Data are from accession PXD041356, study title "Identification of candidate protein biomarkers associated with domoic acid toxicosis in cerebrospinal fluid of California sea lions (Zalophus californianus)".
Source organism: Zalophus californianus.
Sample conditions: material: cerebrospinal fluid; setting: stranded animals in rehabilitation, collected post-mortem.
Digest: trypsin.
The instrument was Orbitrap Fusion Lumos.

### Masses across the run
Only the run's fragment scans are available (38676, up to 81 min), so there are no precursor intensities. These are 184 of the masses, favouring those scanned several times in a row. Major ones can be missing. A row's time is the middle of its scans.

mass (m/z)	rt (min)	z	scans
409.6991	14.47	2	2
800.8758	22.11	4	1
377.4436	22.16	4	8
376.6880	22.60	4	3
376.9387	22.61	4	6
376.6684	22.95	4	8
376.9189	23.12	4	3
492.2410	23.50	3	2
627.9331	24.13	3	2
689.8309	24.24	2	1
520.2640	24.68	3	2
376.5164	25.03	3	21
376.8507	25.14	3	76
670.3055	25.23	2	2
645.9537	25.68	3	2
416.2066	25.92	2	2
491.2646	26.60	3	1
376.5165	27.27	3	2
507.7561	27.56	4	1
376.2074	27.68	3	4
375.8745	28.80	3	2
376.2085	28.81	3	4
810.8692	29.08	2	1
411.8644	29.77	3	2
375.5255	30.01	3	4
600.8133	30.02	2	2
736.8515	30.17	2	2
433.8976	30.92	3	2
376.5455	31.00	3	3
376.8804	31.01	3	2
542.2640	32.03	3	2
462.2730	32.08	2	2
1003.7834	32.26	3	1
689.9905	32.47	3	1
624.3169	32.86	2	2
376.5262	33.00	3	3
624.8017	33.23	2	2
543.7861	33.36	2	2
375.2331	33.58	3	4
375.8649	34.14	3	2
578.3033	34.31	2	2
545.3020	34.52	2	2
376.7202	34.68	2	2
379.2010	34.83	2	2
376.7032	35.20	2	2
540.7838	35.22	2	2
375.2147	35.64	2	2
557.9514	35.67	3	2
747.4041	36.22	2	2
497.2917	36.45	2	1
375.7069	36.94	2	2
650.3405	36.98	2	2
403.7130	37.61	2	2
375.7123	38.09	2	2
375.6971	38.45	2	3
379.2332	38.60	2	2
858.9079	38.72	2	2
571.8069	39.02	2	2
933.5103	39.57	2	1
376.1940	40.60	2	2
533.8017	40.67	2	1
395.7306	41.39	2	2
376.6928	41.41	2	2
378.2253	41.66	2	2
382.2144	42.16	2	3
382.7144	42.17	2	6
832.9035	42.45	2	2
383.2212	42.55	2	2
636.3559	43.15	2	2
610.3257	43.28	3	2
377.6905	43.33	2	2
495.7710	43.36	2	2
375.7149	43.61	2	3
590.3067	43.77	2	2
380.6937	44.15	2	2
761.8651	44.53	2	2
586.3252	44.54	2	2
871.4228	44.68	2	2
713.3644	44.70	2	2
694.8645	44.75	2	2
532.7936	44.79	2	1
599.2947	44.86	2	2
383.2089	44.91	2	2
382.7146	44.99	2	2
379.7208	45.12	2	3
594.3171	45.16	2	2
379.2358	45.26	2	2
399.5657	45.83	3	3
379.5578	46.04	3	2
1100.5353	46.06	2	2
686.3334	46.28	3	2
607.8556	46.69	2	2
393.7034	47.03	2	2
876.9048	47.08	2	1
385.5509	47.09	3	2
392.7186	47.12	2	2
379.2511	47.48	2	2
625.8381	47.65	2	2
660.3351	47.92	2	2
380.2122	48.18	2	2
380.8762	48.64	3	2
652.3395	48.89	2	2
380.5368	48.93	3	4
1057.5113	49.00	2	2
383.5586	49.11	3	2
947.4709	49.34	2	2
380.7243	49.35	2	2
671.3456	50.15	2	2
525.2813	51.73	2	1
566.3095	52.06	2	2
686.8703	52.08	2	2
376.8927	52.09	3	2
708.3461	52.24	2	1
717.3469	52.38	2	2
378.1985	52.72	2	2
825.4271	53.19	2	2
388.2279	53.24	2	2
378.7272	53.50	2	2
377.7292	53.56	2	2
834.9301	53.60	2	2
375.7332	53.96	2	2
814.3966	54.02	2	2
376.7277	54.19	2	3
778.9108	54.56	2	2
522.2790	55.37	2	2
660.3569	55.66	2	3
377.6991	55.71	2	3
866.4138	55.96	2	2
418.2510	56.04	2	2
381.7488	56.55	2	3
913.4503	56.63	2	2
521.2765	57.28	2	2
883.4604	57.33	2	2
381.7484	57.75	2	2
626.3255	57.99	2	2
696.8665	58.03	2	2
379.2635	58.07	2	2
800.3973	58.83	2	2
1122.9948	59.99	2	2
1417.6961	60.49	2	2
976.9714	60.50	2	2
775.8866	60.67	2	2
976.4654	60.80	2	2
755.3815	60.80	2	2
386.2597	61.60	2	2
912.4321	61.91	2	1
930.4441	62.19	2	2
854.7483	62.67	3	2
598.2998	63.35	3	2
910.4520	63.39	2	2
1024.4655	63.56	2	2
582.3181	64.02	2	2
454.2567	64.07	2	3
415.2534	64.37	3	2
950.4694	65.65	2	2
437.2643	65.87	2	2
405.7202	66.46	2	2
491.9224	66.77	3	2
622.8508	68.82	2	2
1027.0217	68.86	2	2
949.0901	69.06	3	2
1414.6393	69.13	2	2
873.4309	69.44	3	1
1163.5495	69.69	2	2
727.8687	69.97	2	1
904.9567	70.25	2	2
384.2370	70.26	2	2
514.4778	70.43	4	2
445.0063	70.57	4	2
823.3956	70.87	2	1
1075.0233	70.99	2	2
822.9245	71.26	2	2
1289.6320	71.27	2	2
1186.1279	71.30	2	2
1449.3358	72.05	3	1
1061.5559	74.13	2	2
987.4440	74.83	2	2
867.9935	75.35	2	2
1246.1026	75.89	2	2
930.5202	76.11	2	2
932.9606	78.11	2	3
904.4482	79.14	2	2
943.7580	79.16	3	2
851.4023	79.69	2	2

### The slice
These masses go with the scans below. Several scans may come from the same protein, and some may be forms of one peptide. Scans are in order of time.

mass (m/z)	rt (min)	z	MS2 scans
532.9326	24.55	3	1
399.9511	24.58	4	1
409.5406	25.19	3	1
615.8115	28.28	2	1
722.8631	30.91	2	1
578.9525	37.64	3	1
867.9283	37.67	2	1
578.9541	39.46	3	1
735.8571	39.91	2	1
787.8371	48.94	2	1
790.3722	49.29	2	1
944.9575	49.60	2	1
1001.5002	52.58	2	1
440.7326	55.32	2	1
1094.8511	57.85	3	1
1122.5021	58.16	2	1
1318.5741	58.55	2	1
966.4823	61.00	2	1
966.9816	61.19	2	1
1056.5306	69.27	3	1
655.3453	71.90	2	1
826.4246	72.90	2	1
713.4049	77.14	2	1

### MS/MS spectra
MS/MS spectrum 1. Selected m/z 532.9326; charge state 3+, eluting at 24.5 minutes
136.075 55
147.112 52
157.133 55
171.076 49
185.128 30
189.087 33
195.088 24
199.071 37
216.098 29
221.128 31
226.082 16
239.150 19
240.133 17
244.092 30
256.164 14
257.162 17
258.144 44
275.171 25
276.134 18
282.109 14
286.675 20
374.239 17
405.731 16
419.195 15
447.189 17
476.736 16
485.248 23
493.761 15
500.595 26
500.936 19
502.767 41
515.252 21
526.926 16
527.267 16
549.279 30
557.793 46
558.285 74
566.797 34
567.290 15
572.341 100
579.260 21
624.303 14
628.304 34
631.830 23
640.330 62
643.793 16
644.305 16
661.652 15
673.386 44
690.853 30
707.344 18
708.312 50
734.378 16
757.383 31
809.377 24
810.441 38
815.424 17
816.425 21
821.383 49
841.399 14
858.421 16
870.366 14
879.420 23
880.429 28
ID: ESTFQGHHTPTVQK
Posterior probability: 99%
Peak annotations:
147.112: y(1)
275.171: y(2)
374.239: y(3)
572.341: y(5)
286.675: y(5)^2+
673.386: y(6)
810.441: y(7)
405.731: y(7)^2+
502.767: y(9)^2+
566.797: y(10)^2+
640.330: y(11)^2+
690.853: y(12)^2+
734.378: y(13)^2+
257.162: y(2)-H2O
258.144: y(2)-NH3
493.761: y(9)-H2O^2+
557.793: y(10)-H2O^2+
558.285: y(10)-NH3^2+
199.071: b(2)-H2O
447.189: b(4)-H2O
189.087: a(2)
526.926: prec-H2O^3+
195.088: internal-GH
276.134: internal-FQ

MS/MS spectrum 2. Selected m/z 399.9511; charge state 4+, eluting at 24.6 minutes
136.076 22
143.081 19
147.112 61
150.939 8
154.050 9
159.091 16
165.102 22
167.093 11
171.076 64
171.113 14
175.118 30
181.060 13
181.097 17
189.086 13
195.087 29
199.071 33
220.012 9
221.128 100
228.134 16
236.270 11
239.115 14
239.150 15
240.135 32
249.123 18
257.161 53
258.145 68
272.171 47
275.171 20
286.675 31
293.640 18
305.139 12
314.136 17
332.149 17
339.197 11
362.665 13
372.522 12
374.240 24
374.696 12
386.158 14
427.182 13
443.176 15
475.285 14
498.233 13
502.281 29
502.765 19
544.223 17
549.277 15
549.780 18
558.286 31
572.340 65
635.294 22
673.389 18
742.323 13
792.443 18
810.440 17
Same neutral mass as scan 1, at another charge and at about the same time. Recurring here: scan 1's y(1), y(2), y(3), y(5), y(5)^2+, y(6), y(7) and y(9)^2+.
ID: ESTFQGHHTPTVQK
Posterior probability: 99%
Peak annotations:
147.112: y(1)
275.171: y(2)
374.240: y(3)
475.285: y(4)
572.340: y(5)
286.675: y(5)^2+
673.389: y(6)
810.440: y(7)
502.765: y(9)^2+
257.161: y(2)-H2O
258.145: y(2)-NH3
792.443: y(7)-H2O
558.286: y(10)-NH3^2+
199.071: b(2)-H2O
189.086: a(2)
332.149: internal-GHH

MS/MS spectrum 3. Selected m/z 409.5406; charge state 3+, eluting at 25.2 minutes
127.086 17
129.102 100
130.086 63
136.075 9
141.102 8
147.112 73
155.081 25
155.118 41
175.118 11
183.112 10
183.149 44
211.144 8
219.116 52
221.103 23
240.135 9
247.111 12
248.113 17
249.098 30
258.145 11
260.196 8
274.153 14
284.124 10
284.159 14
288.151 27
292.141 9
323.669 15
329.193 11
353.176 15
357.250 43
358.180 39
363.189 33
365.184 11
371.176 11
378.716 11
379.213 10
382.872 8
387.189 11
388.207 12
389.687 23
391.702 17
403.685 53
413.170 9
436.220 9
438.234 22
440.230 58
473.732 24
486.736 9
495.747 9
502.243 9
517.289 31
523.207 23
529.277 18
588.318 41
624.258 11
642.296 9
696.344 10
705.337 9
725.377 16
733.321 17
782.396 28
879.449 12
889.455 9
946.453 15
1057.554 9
ID: M[+15.9949]VTPGHAC[+57.0215]PIK
Posterior probability: 99%
Peak annotations:
147.112: y(1)
260.196: y(2)
357.250: y(3)
588.318: y(5)
725.377: y(6)
363.189: y(6)^2+
782.396: y(7)
391.702: y(7)^2+
879.449: y(8)
440.230: y(8)^2+
247.111: b(2)
129.102: y(1)-H2O
130.086: y(1)-NH3
183.112: b(2)-CH4SO
284.159: b(3)-CH4SO
438.234: b(5)-CH4SO
219.116: a(2)
388.207: prec-CH4SO^3+
292.141: internal-PGH
371.176: internal-C[+57.0215]PI
523.207: internal-PGHAC[+57.0215]

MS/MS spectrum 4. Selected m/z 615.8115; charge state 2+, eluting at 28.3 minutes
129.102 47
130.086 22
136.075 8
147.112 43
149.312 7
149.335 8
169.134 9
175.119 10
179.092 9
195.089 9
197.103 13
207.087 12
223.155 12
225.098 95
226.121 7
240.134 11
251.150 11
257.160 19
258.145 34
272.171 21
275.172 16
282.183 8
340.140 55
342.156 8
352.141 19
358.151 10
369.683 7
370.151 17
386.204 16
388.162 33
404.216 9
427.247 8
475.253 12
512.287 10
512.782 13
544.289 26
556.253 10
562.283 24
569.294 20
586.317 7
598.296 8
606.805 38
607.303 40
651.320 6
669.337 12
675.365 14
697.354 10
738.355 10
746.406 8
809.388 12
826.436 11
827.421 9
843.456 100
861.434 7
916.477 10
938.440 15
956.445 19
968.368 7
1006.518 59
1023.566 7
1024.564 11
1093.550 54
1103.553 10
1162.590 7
ID: HSYPALSAEQK
Posterior probability: 99%
Peak annotations:
147.112: y(1)
275.172: y(2)
404.216: y(3)
475.253: y(4)
562.283: y(5)
675.365: y(6)
746.406: y(7)
843.456: y(8)
1006.518: y(9)
1093.550: y(10)
225.098: b(2)
388.162: b(3)
556.253: b(5)
669.337: b(6)
956.445: b(9)
129.102: y(1)-H2O
130.086: y(1)-NH3
257.160: y(2)-H2O
258.145: y(2)-NH3
386.204: y(3)-H2O
826.436: y(8)-NH3
207.087: b(2)-H2O
370.151: b(3)-H2O
651.320: b(6)-H2O
738.355: b(7)-H2O
369.683: b(7)-H2O^2+
809.388: b(8)-H2O
938.440: b(9)-H2O
197.103: a(2)
606.805: prec-H2O^2+
607.303: prec-NH3^2+
282.183: internal-PAL
569.294: internal-PALSAE
136.075: immonium Y

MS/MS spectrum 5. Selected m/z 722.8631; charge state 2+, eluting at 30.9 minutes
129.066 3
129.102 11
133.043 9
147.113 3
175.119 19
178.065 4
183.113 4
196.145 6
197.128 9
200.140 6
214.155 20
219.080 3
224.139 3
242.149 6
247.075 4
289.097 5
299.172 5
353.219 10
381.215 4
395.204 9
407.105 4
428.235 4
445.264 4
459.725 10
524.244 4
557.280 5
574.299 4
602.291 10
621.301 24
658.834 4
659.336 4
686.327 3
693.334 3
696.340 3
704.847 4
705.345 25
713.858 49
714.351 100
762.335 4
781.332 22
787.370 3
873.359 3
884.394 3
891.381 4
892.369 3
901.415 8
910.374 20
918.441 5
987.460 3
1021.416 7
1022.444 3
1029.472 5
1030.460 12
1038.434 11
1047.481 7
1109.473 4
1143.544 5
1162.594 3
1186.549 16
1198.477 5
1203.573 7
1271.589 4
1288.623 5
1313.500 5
ID: QIGVENTEENRR
Posterior probability: 99%
Peak annotations:
175.119: y(1)
445.264: y(3)
918.441: y(7)
459.725: y(7)^2+
1047.481: y(8)
524.244: y(8)^2+
1203.573: y(10)
602.291: y(10)^2+
658.834: y(11)^2+
242.149: b(2)
299.172: b(3)
428.235: y(3)-NH3
557.280: y(4)-NH3
686.327: y(5)-NH3
787.370: y(6)-NH3
901.415: y(7)-NH3
1029.472: y(8)-H2O
1030.460: y(8)-NH3
1186.549: y(10)-NH3
224.139: b(2)-H2O
381.215: b(4)-NH3
214.155: a(2)
713.858: prec-H2O^2+
714.351: prec-NH3^2+
659.336: y(11)^2+ 13C

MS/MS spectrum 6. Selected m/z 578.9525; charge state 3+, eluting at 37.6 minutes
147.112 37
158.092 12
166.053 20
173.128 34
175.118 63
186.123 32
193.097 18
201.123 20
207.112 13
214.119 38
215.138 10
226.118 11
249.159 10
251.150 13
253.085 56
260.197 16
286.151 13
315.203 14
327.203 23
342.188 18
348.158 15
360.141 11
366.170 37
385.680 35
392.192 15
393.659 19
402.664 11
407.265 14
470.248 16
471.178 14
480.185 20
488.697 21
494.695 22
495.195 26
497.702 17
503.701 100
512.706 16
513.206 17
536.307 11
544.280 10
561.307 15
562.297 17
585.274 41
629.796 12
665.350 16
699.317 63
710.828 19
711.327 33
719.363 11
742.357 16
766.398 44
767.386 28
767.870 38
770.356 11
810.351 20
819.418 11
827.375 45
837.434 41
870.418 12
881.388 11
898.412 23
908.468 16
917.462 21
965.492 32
ID: RGQQDNAGAATEEFIK
Posterior probability: 99%
Peak annotations:
147.112: y(1)
260.197: y(2)
407.265: y(3)
536.307: y(4)
665.350: y(5)
766.398: y(6)
837.434: y(7)
908.468: y(8)
965.492: y(9)
342.188: b(3)
470.248: b(4)
585.274: b(5)
699.317: b(6)
770.356: b(7)
385.680: b(7)^2+
827.375: b(8)
898.412: b(9)
819.418: y(7)-H2O
810.351: b(8)-NH3
881.388: b(9)-NH3
742.357: a(7)
870.418: a(9)
360.141: internal-TEE

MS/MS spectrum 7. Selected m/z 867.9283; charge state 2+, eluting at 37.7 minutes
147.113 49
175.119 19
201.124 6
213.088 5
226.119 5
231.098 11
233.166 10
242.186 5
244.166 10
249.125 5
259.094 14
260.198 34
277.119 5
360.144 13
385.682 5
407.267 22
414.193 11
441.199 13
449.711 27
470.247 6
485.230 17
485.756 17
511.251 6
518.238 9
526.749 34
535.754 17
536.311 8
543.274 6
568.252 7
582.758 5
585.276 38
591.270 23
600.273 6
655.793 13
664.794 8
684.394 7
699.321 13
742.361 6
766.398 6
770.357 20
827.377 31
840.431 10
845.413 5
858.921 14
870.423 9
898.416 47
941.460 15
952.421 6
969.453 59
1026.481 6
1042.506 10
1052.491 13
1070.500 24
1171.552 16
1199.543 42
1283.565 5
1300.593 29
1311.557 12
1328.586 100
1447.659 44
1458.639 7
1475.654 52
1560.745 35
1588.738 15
The same neutral mass as scan 6, in a different charge state and at about the same time. The peaks in common include scan 6's b(7), b(8), b(9), y(1), y(2), y(3), y(4) and y(6).
ID: RGQQDNAGAATEEFIK
Posterior probability: 99%
Peak annotations:
147.113: y(1)
260.198: y(2)
407.267: y(3)
536.311: y(4)
766.398: y(6)
470.247: b(4)
585.276: b(5)
699.321: b(6)
770.357: b(7)
827.377: b(8)
414.193: b(8)^2+
898.416: b(9)
449.711: b(9)^2+
969.453: b(10)
485.230: b(10)^2+
1070.500: b(11)
535.754: b(11)^2+
1199.543: b(12)
600.273: b(12)^2+
1328.586: b(13)
664.794: b(13)^2+
1475.654: b(14)
1588.738: b(15)
242.186: y(2)-H2O
1560.745: y(15)-H2O
568.252: b(5)-NH3
441.199: b(9)-NH3^2+
952.421: b(10)-NH3
1052.491: b(11)-H2O
526.749: b(11)-H2O^2+
591.270: b(12)-H2O^2+
1311.557: b(13)-NH3
655.793: b(13)-H2O^2+
1458.639: b(14)-NH3
742.361: a(7)
870.423: a(9)
941.460: a(10)
1042.506: a(11)
1171.552: a(12)
1300.593: a(13)
1447.659: a(14)
858.921: prec-H2O^2+
213.088: internal-TE-H2O
231.098: internal-TE
249.125: internal-EF-CO
259.094: internal-EE
277.119: internal-EF
360.144: internal-TEE

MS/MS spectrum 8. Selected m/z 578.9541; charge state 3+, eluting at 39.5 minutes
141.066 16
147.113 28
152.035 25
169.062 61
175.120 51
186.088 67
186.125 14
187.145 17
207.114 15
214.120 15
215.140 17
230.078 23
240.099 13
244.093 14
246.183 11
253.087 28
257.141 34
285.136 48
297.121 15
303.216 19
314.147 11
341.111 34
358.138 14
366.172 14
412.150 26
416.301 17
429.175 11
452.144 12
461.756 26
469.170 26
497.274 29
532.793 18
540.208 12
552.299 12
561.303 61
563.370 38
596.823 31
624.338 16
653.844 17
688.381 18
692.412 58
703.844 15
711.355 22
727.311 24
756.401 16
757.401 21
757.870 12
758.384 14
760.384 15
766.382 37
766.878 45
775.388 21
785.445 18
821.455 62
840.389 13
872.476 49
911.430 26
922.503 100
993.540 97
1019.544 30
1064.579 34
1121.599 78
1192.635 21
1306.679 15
ID: GQQDNAGAATEEFIKR
Posterior probability: 99%
Peak annotations:
175.120: y(1)
303.216: y(2)
416.301: y(3)
563.370: y(4)
692.412: y(5)
821.455: y(6)
922.503: y(7)
461.756: y(7)^2+
993.540: y(8)
497.274: y(8)^2+
1064.579: y(9)
532.793: y(9)^2+
1121.599: y(10)
561.303: y(10)^2+
1192.635: y(11)
596.823: y(11)^2+
1306.679: y(12)
653.844: y(12)^2+
711.355: y(13)^2+
775.388: y(14)^2+
186.088: b(2)
314.147: b(3)
429.175: b(4)
552.299: y(10)-H2O^2+
766.382: y(14)-H2O^2+
766.878: y(14)-NH3^2+
169.062: b(2)-NH3
297.121: b(3)-NH3
412.150: b(4)-NH3
230.078: internal-DN
244.093: internal-QD
358.138: internal-QDN

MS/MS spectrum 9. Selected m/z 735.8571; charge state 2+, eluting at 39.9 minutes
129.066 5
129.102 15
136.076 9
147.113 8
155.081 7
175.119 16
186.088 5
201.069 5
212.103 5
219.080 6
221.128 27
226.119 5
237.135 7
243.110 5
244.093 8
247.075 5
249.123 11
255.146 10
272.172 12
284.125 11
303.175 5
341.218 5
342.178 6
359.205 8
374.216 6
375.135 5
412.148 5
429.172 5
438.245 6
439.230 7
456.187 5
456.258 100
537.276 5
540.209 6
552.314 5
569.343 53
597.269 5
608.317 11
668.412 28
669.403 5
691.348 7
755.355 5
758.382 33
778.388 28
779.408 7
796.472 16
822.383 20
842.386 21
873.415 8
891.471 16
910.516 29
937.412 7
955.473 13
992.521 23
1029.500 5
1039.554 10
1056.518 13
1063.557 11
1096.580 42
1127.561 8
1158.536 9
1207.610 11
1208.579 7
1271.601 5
ID: MDQGENQVLPSPR
Posterior probability: 99%
Peak annotations:
175.119: y(1)
272.172: y(2)
359.205: y(3)
456.258: y(4)
569.343: y(5)
668.412: y(6)
796.472: y(7)
910.516: y(8)
1039.554: y(9)
1096.580: y(10)
247.075: b(2)
375.135: b(3)
255.146: y(2)-NH3
342.178: y(3)-NH3
438.245: y(4)-H2O
439.230: y(4)-NH3
552.314: y(5)-NH3
1207.610: y(11)-NH3
219.080: a(2)
186.088: internal-QG
243.110: internal-NQ
244.093: internal-DQ
341.218: internal-QVL
429.172: internal-QGEN

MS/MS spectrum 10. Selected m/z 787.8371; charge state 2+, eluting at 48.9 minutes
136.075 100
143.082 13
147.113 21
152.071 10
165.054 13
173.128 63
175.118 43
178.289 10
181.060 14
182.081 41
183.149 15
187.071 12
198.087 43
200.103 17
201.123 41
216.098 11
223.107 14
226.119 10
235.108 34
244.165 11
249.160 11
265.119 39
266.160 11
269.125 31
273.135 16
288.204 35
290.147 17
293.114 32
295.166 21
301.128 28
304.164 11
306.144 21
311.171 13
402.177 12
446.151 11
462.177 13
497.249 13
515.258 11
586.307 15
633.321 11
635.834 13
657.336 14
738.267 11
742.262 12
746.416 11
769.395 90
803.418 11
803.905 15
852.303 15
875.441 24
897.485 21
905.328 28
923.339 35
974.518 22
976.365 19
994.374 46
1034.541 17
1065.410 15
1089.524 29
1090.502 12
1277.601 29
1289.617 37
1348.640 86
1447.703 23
ID: YEGSGEDGGAAAQSLY
Posterior probability: 99%
Peak annotations:
182.081: y(1)
295.166: y(2)
293.114: b(2)
738.267: b(7)
852.303: b(9)
923.339: b(10)
994.374: b(11)
1065.410: b(12)
905.328: b(10)-H2O
976.365: b(11)-H2O
265.119: a(2)
200.103: internal-GAA
136.075: immonium Y

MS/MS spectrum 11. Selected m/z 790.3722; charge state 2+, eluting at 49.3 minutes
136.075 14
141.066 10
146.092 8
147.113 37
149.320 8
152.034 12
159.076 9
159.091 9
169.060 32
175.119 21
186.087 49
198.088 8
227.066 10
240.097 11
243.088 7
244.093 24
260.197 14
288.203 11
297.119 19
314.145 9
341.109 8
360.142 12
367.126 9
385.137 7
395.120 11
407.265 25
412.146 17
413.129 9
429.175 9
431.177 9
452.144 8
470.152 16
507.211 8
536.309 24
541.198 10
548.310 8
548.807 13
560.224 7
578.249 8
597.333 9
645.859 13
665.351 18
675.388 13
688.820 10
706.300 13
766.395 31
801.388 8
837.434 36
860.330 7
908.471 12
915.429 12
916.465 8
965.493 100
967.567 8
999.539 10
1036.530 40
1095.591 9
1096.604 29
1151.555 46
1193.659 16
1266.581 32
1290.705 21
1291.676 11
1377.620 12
Relative to scan 6, the neutral mass is about 155.11 Da lighter. The peaks in common include that scan's y(2), y(3), y(4), y(5), y(6), y(7), y(8) and y(9).
ID: GQQDN[+0.9840]AGAATEEFIK
Posterior probability: 90%
Peak annotations:
147.113: y(1)
260.197: y(2)
407.265: y(3)
536.309: y(4)
665.351: y(5)
766.395: y(6)
837.434: y(7)
908.471: y(8)
965.493: y(9)
1036.530: y(10)
1151.555: y(11)
1266.581: y(12)
186.087: b(2)
314.145: b(3)
429.175: b(4)
1377.620: y(13)-NH3
688.820: y(13)-H2O^2+
169.060: b(2)-NH3
297.119: b(3)-NH3
412.146: b(4)-NH3
244.093: internal-QD
360.142: internal-TEE
431.177: internal-ATEE
507.211: internal-TEEF

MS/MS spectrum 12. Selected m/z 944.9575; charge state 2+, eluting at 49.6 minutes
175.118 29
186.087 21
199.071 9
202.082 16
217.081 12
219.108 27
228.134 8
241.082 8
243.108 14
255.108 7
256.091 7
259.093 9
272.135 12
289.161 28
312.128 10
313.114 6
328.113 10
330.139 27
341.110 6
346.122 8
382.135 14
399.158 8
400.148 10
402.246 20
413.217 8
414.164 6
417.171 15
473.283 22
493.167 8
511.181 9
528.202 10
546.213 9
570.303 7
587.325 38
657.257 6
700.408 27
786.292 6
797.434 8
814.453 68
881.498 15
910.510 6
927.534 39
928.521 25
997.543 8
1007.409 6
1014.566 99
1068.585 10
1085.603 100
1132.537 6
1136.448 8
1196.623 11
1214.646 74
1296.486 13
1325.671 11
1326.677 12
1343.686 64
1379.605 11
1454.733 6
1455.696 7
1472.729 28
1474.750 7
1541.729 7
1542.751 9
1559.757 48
ID: SGGQSEEEASLNLNAINR
Posterior probability: 99%
Peak annotations:
175.118: y(1)
289.161: y(2)
402.246: y(3)
473.283: y(4)
587.325: y(5)
700.408: y(6)
814.453: y(7)
927.534: y(8)
1014.566: y(9)
1085.603: y(10)
1214.646: y(11)
1343.686: y(12)
1472.729: y(13)
1559.757: y(14)
202.082: b(3)
330.139: b(4)
417.171: b(5)
546.213: b(6)
272.135: y(2)-NH3
570.303: y(5)-NH3
910.510: y(8)-NH3
997.543: y(9)-NH3
1068.585: y(10)-NH3
1325.671: y(12)-H2O
1455.696: y(13)-NH3
312.128: b(4)-H2O
313.114: b(4)-NH3
399.158: b(5)-H2O
400.148: b(5)-NH3
528.202: b(6)-H2O
786.292: b(8)-H2O
186.087: internal-GQ
199.071: internal-SE-H2O
217.081: internal-SE
228.134: internal-LN
241.082: internal-EE-H2O
243.108: internal-GGQ
259.093: internal-EE
328.113: internal-SEE-H2O
346.122: internal-SEE
1326.677: y(12)-H2O 13C

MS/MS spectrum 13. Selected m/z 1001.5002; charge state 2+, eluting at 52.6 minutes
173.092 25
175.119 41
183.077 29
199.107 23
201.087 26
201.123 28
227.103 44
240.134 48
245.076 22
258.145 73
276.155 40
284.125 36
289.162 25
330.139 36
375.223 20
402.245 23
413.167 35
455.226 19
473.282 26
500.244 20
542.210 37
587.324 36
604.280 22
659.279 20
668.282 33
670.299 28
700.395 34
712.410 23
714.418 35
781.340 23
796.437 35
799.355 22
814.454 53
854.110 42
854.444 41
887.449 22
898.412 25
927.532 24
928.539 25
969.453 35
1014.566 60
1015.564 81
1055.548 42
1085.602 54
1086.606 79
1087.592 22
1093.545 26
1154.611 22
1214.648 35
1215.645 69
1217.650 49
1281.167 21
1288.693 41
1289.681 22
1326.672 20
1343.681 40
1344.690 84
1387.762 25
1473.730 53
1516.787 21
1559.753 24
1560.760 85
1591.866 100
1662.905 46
Relative to scan 12, the neutral mass is about 113.09 Da heavier. The peaks in common include scan 12's y(5), y(7), y(8), y(9), y(10), y(11), y(12) and y(14).
ID: LSGGQSEEEASLNLNAINR
Posterior probability: 99%
Peak annotations:
175.119: y(1)
289.162: y(2)
402.245: y(3)
473.282: y(4)
587.324: y(5)
814.454: y(7)
927.532: y(8)
1014.566: y(9)
1085.602: y(10)
1214.648: y(11)
1343.681: y(12)
1559.753: y(14)
201.123: b(2)
258.145: b(3)
1326.672: y(12)-NH3
240.134: b(3)-H2O
330.139: internal-SGGQ
928.539: y(8) 13C

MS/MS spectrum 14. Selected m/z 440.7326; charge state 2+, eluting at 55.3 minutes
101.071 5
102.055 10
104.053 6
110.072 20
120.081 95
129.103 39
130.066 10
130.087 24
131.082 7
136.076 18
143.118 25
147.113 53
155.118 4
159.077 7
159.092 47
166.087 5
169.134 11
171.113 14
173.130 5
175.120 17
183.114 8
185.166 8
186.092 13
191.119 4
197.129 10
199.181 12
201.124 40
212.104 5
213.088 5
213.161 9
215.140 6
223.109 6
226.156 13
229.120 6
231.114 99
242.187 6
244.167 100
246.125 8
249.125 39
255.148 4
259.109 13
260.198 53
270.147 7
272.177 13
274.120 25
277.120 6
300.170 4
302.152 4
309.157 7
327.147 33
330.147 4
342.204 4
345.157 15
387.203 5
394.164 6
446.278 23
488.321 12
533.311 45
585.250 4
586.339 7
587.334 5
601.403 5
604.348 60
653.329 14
ID: EFASWLK
Posterior probability: 99%
Peak annotations:
147.113: y(1)
260.198: y(2)
446.278: y(3)
533.311: y(4)
604.348: y(5)
277.120: b(2)
129.103: y(1)-H2O
130.087: y(1)-NH3
242.187: y(2)-H2O
586.339: y(5)-H2O
259.109: b(2)-H2O
330.147: b(3)-H2O
102.055: a(1)
249.125: a(2)
327.147: internal-ASW-H2O
345.157: internal-ASW
387.203: internal-SWL
120.081: immonium F
159.092: immonium W

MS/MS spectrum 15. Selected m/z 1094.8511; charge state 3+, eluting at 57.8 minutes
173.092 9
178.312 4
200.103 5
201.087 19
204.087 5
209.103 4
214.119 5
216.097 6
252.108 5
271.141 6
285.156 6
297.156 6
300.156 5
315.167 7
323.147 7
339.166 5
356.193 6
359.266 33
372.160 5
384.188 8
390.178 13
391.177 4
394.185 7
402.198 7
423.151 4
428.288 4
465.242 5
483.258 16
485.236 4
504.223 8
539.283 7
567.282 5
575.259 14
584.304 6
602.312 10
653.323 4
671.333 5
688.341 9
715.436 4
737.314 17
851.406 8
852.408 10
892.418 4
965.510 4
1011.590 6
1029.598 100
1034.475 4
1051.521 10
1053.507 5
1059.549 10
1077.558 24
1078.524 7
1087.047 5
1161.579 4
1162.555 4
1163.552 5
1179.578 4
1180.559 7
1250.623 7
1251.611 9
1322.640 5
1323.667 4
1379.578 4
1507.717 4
ID: AEVNGLAAQGKYEGSGEDGGAAAQSLYIANHAY
Posterior probability: 90%
Peak annotations:
390.178: y(3)
504.223: y(4)
575.259: y(5)
688.341: y(6)
851.406: y(7)
1051.521: y(9)
1179.578: y(10)
1250.623: y(11)
201.087: b(2)
300.156: b(3)
584.304: b(6)
1161.579: y(10)-H2O
1162.555: y(10)-NH3
567.282: b(6)-NH3
173.092: a(2)
200.103: internal-GAA
214.119: internal-AAA
271.141: internal-VNG
285.156: internal-NGL
323.147: internal-ANH
356.193: internal-NGLA
394.185: internal-ANHA
1163.552: y(10)-NH3 13C

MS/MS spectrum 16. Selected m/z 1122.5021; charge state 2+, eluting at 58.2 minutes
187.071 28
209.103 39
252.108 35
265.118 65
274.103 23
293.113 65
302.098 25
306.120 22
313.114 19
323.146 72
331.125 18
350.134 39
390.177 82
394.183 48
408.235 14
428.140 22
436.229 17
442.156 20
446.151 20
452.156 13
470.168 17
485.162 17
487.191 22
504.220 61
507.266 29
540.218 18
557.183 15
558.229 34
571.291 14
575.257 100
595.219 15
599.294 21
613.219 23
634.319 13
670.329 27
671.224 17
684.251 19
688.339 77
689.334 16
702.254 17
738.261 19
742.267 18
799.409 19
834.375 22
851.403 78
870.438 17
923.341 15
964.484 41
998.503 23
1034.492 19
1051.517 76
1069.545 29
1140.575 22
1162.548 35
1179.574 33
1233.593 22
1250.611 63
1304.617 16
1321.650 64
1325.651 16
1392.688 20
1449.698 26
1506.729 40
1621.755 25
Against scan 10, the neutral mass is about 669.33 Da heavier. Recurring here: that scan's b(2), b(7) and b(10). Moved by the same mass: scan 10's y(1) to 851.403 (y(7) here), y(2) to 964.484 (y(8) here).
ID: YEGSGEDGGAAAQSLYIANHAY
Posterior probability: 99%
Peak annotations:
390.177: y(3)
504.220: y(4)
575.257: y(5)
688.339: y(6)
851.403: y(7)
964.484: y(8)
1051.517: y(9)
1179.574: y(10)
1250.611: y(11)
1321.650: y(12)
1392.688: y(13)
1449.698: y(14)
1506.729: y(15)
1621.755: y(16)
293.113: b(2)
350.134: b(3)
738.261: b(7)
923.341: b(10)
487.191: y(4)-NH3
558.229: y(5)-NH3
834.375: y(7)-NH3
1034.492: y(9)-NH3
1162.548: y(10)-NH3
1233.593: y(11)-NH3
1304.617: y(12)-NH3
265.118: a(2)
187.071: internal-EG
209.103: internal-HA
252.108: internal-NH
274.103: internal-EGS
302.098: internal-GED
323.146: internal-ANH
331.125: internal-EGSG
394.183: internal-ANHA
436.229: internal-IANH

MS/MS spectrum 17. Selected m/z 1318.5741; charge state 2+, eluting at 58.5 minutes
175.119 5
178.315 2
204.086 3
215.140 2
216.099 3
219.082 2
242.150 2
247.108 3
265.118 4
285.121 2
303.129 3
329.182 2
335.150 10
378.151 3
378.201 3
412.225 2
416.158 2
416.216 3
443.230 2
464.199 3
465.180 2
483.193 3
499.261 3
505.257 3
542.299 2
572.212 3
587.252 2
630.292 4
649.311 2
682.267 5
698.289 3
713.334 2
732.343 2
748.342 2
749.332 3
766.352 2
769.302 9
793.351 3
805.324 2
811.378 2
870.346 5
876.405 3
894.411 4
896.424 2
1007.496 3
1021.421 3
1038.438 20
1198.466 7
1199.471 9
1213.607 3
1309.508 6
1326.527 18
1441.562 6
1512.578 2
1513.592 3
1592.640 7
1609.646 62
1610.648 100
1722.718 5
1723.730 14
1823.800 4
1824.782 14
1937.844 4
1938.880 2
ID: no peptide assigned

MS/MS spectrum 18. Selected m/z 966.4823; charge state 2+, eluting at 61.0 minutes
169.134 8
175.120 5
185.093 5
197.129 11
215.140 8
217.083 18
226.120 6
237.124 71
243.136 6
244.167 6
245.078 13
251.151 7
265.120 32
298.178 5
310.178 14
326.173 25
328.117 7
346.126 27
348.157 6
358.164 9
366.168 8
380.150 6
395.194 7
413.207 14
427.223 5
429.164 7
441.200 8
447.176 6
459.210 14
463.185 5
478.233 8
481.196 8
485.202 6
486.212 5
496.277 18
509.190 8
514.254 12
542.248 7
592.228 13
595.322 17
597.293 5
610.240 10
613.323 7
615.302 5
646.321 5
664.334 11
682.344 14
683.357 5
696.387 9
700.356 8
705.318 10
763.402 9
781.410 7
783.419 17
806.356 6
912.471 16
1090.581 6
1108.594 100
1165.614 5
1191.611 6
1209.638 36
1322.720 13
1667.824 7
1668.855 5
ID: TYTDELTPVESTVSVYK
Posterior probability: 99%
Peak annotations:
310.178: y(2)
496.277: y(4)
696.387: y(6)
783.419: y(7)
912.471: y(8)
1108.594: y(10)
1209.638: y(11)
1322.720: y(12)
1667.824: y(15)
265.120: b(2)
366.168: b(3)
481.196: b(4)
610.240: b(5)
1090.581: y(10)-H2O
348.157: b(3)-H2O
463.185: b(4)-H2O
592.228: b(5)-H2O
705.318: b(6)-H2O
806.356: b(7)-H2O
237.124: a(2)
169.134: internal-PV-CO
197.129: internal-PV
215.140: internal-LT
217.083: internal-TD
243.136: internal-EL
245.078: internal-DE
298.178: internal-TPV
326.173: internal-PVE
328.117: internal-TDE-H2O
346.126: internal-TDE
358.164: internal-DEL
380.150: internal-YTD
413.207: internal-PVES
427.223: internal-TPVE
459.210: internal-TDEL
509.190: internal-YTDE
514.254: internal-PVEST
613.323: internal-PVESTV

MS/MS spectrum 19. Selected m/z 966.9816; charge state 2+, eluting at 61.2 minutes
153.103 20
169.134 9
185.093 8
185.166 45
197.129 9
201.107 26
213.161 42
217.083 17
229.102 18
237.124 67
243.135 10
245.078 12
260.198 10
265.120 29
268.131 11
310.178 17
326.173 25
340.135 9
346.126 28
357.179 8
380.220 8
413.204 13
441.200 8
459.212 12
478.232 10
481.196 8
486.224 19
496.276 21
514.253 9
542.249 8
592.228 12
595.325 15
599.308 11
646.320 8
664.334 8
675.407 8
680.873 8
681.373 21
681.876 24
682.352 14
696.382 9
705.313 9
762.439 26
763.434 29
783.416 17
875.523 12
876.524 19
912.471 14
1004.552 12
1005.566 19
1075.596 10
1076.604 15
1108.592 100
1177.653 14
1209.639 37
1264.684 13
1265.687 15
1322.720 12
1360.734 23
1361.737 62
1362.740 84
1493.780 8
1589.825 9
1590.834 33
ID: TYTDELTPVESTVSVYK selected as M+1
Posterior probability: 99%
Peak annotations:
310.178: y(2)
496.276: y(4)
696.382: y(6)
783.416: y(7)
912.471: y(8)
1108.592: y(10)
1209.639: y(11)
1322.720: y(12)
265.120: b(2)
481.196: b(4)
592.228: b(5)-H2O
705.313: b(6)-H2O
237.124: a(2)
326.173: internal-PVE
346.126: internal-TDE
413.204: internal-PVES
459.212: internal-TDEL
514.253: internal-PVEST

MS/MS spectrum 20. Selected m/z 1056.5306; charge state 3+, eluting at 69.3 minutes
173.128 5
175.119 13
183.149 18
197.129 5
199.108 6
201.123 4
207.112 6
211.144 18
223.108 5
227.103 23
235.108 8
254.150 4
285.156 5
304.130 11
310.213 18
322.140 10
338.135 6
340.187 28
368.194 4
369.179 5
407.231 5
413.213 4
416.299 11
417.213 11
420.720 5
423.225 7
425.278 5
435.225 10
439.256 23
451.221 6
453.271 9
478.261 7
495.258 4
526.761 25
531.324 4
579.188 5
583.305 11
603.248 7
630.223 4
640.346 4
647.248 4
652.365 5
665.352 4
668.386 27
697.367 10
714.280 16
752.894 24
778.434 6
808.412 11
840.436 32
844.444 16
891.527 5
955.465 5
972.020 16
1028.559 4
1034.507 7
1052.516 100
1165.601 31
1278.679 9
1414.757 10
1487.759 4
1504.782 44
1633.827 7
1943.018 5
ID: YASIC[+47.9847]QQNGIVPIVEPEILPDGDHDLKR
Posterior probability: 85%
Peak annotations:
175.119: y(1)
416.299: y(3)
531.324: y(4)
668.386: y(5)
840.436: y(7)
420.720: y(7)^2+
955.465: y(8)
1052.516: y(9)
526.761: y(9)^2+
1165.601: y(10)
583.305: y(10)^2+
1278.679: y(11)
1504.782: y(13)
752.894: y(13)^2+
1633.827: y(14)
1943.018: y(17)
972.020: y(17)^2+
235.108: b(2)
322.140: b(3)
435.225: b(4)
714.280: b(6)
1034.507: y(9)-H2O
1487.759: y(13)-NH3
808.412: y(14)-H2O^2+
304.130: b(3)-H2O
417.213: b(4)-H2O
207.112: a(2)
407.231: a(4)
173.128: internal-SI-CO
183.149: internal-PI-CO
197.129: internal-VP
199.108: internal-EP-CO
201.123: internal-SI
211.144: internal-PI
227.103: internal-EP
285.156: internal-NGI
310.213: internal-IVP
340.187: internal-PEI
413.213: internal-QNGI
439.256: internal-PIVE
453.271: internal-PEIL
665.352: internal-PIVEPE

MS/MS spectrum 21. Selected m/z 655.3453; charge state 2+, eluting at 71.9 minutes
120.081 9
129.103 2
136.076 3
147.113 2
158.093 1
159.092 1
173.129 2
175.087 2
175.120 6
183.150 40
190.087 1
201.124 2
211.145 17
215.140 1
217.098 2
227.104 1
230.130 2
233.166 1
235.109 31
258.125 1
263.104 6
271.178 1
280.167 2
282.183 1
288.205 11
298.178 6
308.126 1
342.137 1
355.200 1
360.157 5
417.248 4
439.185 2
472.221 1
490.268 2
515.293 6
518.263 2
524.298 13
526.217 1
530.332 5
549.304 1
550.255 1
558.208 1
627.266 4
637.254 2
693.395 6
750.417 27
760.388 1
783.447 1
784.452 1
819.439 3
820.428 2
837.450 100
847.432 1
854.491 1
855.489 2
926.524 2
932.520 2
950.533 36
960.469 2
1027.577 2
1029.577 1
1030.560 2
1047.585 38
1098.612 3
ID: DFPLSGYIELR
Posterior probability: 99%
Peak annotations:
175.120: y(1)
288.205: y(2)
417.248: y(3)
530.332: y(4)
693.395: y(5)
750.417: y(6)
837.450: y(7)
950.533: y(8)
1047.585: y(9)
524.298: y(9)^2+
263.104: b(2)
360.157: b(3)
158.093: y(1)-NH3
271.178: y(2)-NH3
819.439: y(7)-H2O
820.428: y(7)-NH3
932.520: y(8)-H2O
1029.577: y(9)-H2O
1030.560: y(9)-NH3
515.293: y(9)-H2O^2+
235.109: a(2)
173.129: internal-LS-CO
183.150: internal-PL-CO
201.124: internal-LS
211.145: internal-PL
280.167: internal-PLS-H2O
298.178: internal-PLS
308.126: internal-SGY
355.200: internal-PLSG
518.263: internal-PLSGY
120.081: immonium F
136.076: immonium Y

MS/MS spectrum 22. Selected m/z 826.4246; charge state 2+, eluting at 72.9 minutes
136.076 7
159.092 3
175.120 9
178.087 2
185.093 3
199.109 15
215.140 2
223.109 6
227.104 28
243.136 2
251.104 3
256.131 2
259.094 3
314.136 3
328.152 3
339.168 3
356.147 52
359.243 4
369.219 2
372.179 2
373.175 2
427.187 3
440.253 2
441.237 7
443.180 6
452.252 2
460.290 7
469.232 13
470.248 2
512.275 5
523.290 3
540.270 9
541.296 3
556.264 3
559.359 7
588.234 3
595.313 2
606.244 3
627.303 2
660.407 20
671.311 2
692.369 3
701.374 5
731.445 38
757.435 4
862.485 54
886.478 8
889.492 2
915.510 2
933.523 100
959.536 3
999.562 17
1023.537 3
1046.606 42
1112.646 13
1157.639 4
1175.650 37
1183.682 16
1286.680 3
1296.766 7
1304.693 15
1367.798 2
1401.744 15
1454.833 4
ID: YSPEEIAMATVTALR
Posterior probability: 99%
Peak annotations:
175.120: y(1)
359.243: y(3)
460.290: y(4)
559.359: y(5)
660.407: y(6)
731.445: y(7)
862.485: y(8)
933.523: y(9)
1046.606: y(10)
1175.650: y(11)
1304.693: y(12)
1401.744: y(13)
701.374: y(13)^2+
251.104: b(2)
606.244: b(5)
915.510: y(9)-H2O
1157.639: y(11)-H2O
1286.680: y(12)-H2O
692.369: y(13)-H2O^2+
588.234: b(5)-H2O
223.109: a(2)
185.093: internal-SP
199.109: internal-PE-CO
215.140: internal-EI-CO
227.104: internal-PE
243.136: internal-EI
259.094: internal-EE
314.136: internal-SPE
356.147: internal-PEE
372.179: internal-EEI
443.180: internal-SPEE
469.232: internal-PEEI
540.270: internal-PEEIA
671.311: internal-PEEIAM
136.076: immonium Y

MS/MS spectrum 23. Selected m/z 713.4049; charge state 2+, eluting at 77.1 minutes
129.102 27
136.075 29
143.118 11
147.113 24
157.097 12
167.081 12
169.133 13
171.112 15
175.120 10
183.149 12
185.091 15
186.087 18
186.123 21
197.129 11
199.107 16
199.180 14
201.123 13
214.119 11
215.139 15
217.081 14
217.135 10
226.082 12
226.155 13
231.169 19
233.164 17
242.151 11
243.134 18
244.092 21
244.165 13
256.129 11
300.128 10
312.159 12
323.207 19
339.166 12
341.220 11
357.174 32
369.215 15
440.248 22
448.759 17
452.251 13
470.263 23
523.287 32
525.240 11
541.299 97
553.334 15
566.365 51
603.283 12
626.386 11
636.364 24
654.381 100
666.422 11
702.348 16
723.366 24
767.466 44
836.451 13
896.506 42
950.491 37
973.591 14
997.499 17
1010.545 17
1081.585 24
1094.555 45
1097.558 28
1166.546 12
ID: TPSALAILENANVL
Posterior probability: 99%
Peak annotations:
231.169: y(2)
199.107: b(2)
357.174: b(4)
470.263: b(5)
541.299: b(6)
654.381: b(7)
767.466: b(8)
896.506: b(9)
1010.545: b(10)
1081.585: b(11)
339.166: b(4)-H2O
452.251: b(5)-H2O
523.287: b(6)-H2O
636.364: b(7)-H2O
171.112: a(2)
626.386: a(7)
256.129: internal-PSA
300.128: internal-NAN
369.215: internal-PSAL
440.248: internal-PSALA
553.334: internal-PSALAI

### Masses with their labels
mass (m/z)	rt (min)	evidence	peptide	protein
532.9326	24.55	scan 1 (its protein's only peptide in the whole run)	ESTFQGHHTPTVQK	COIII (rests on one peptide)
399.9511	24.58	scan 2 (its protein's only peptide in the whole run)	ESTFQGHHTPTVQK	COIII (rests on one peptide)
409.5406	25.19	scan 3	M[+15.9949]VTPGHAC[+57.0215]PIK	ALDOC
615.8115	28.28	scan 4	HSYPALSAEQK	ALDOC
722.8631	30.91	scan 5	QIGVENTEENRR	ALDOC
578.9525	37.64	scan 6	RGQQDNAGAATEEFIK	ALDOC
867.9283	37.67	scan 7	RGQQDNAGAATEEFIK	ALDOC
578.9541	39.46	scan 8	GQQDNAGAATEEFIKR	ALDOC
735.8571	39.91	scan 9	MDQGENQVLPSPR	Urea transporter 1 (A0A6J2BN74)
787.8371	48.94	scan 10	YEGSGEDGGAAAQSLY	ALDOC
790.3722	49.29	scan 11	GQQDN[+0.9840]AGAATEEFIK	ALDOC
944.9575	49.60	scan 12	SGGQSEEEASLNLNAINR	ALDOC
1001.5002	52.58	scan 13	LSGGQSEEEASLNLNAINR	ALDOC
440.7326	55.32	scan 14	EFASWLK	Urea transporter 1 (A0A6J2BN74)
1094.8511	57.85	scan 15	AEVNGLAAQGKYEGSGEDGGAAAQSLYIANHAY	ALDOC
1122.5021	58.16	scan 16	YEGSGEDGGAAAQSLYIANHAY	ALDOC
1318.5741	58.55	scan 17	not assigned	-
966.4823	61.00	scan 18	TYTDELTPVESTVSVYK	NDUFS3
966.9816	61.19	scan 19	TYTDELTPVESTVSVYK selected as M+1	NDUFS3
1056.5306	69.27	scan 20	YASIC[+47.9847]QQNGIVPIVEPEILPDGDHDLKR	ALDOC
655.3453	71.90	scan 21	DFPLSGYIELR	NDUFS3
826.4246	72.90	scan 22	YSPEEIAMATVTALR	ALDOC
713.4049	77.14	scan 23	TPSALAILENANVL	ALDOC

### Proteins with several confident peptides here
- Scans 3, 4, 5, 6, 7, 8, 10, 11, 12, 13, 15, 16, 20, 22 and 23: 14 peptides of Fructose-bisphosphate aldolase (ALDOC, A0A6J2FPD2). These scans cover residues 3-13, 46-57, 158-171, 174-201, 233-258, 271-289 and 315-364 of its 364 residues.
- Scans 9 and 14: 2 peptides of Urea transporter 1 (LOC113913305, A0A6J2BN74). These scans cover residues 135-147 and 164-170 of its 510 residues.
- Scans 18, 19 and 21: 2 peptides of NADH dehydrogenase [ubiquinone] iron-sulfur protein 3, mitochondrial (NDUFS3, A0A6J2BWN7). These scans cover residues 144-160 and 200-210 of its 263 residues.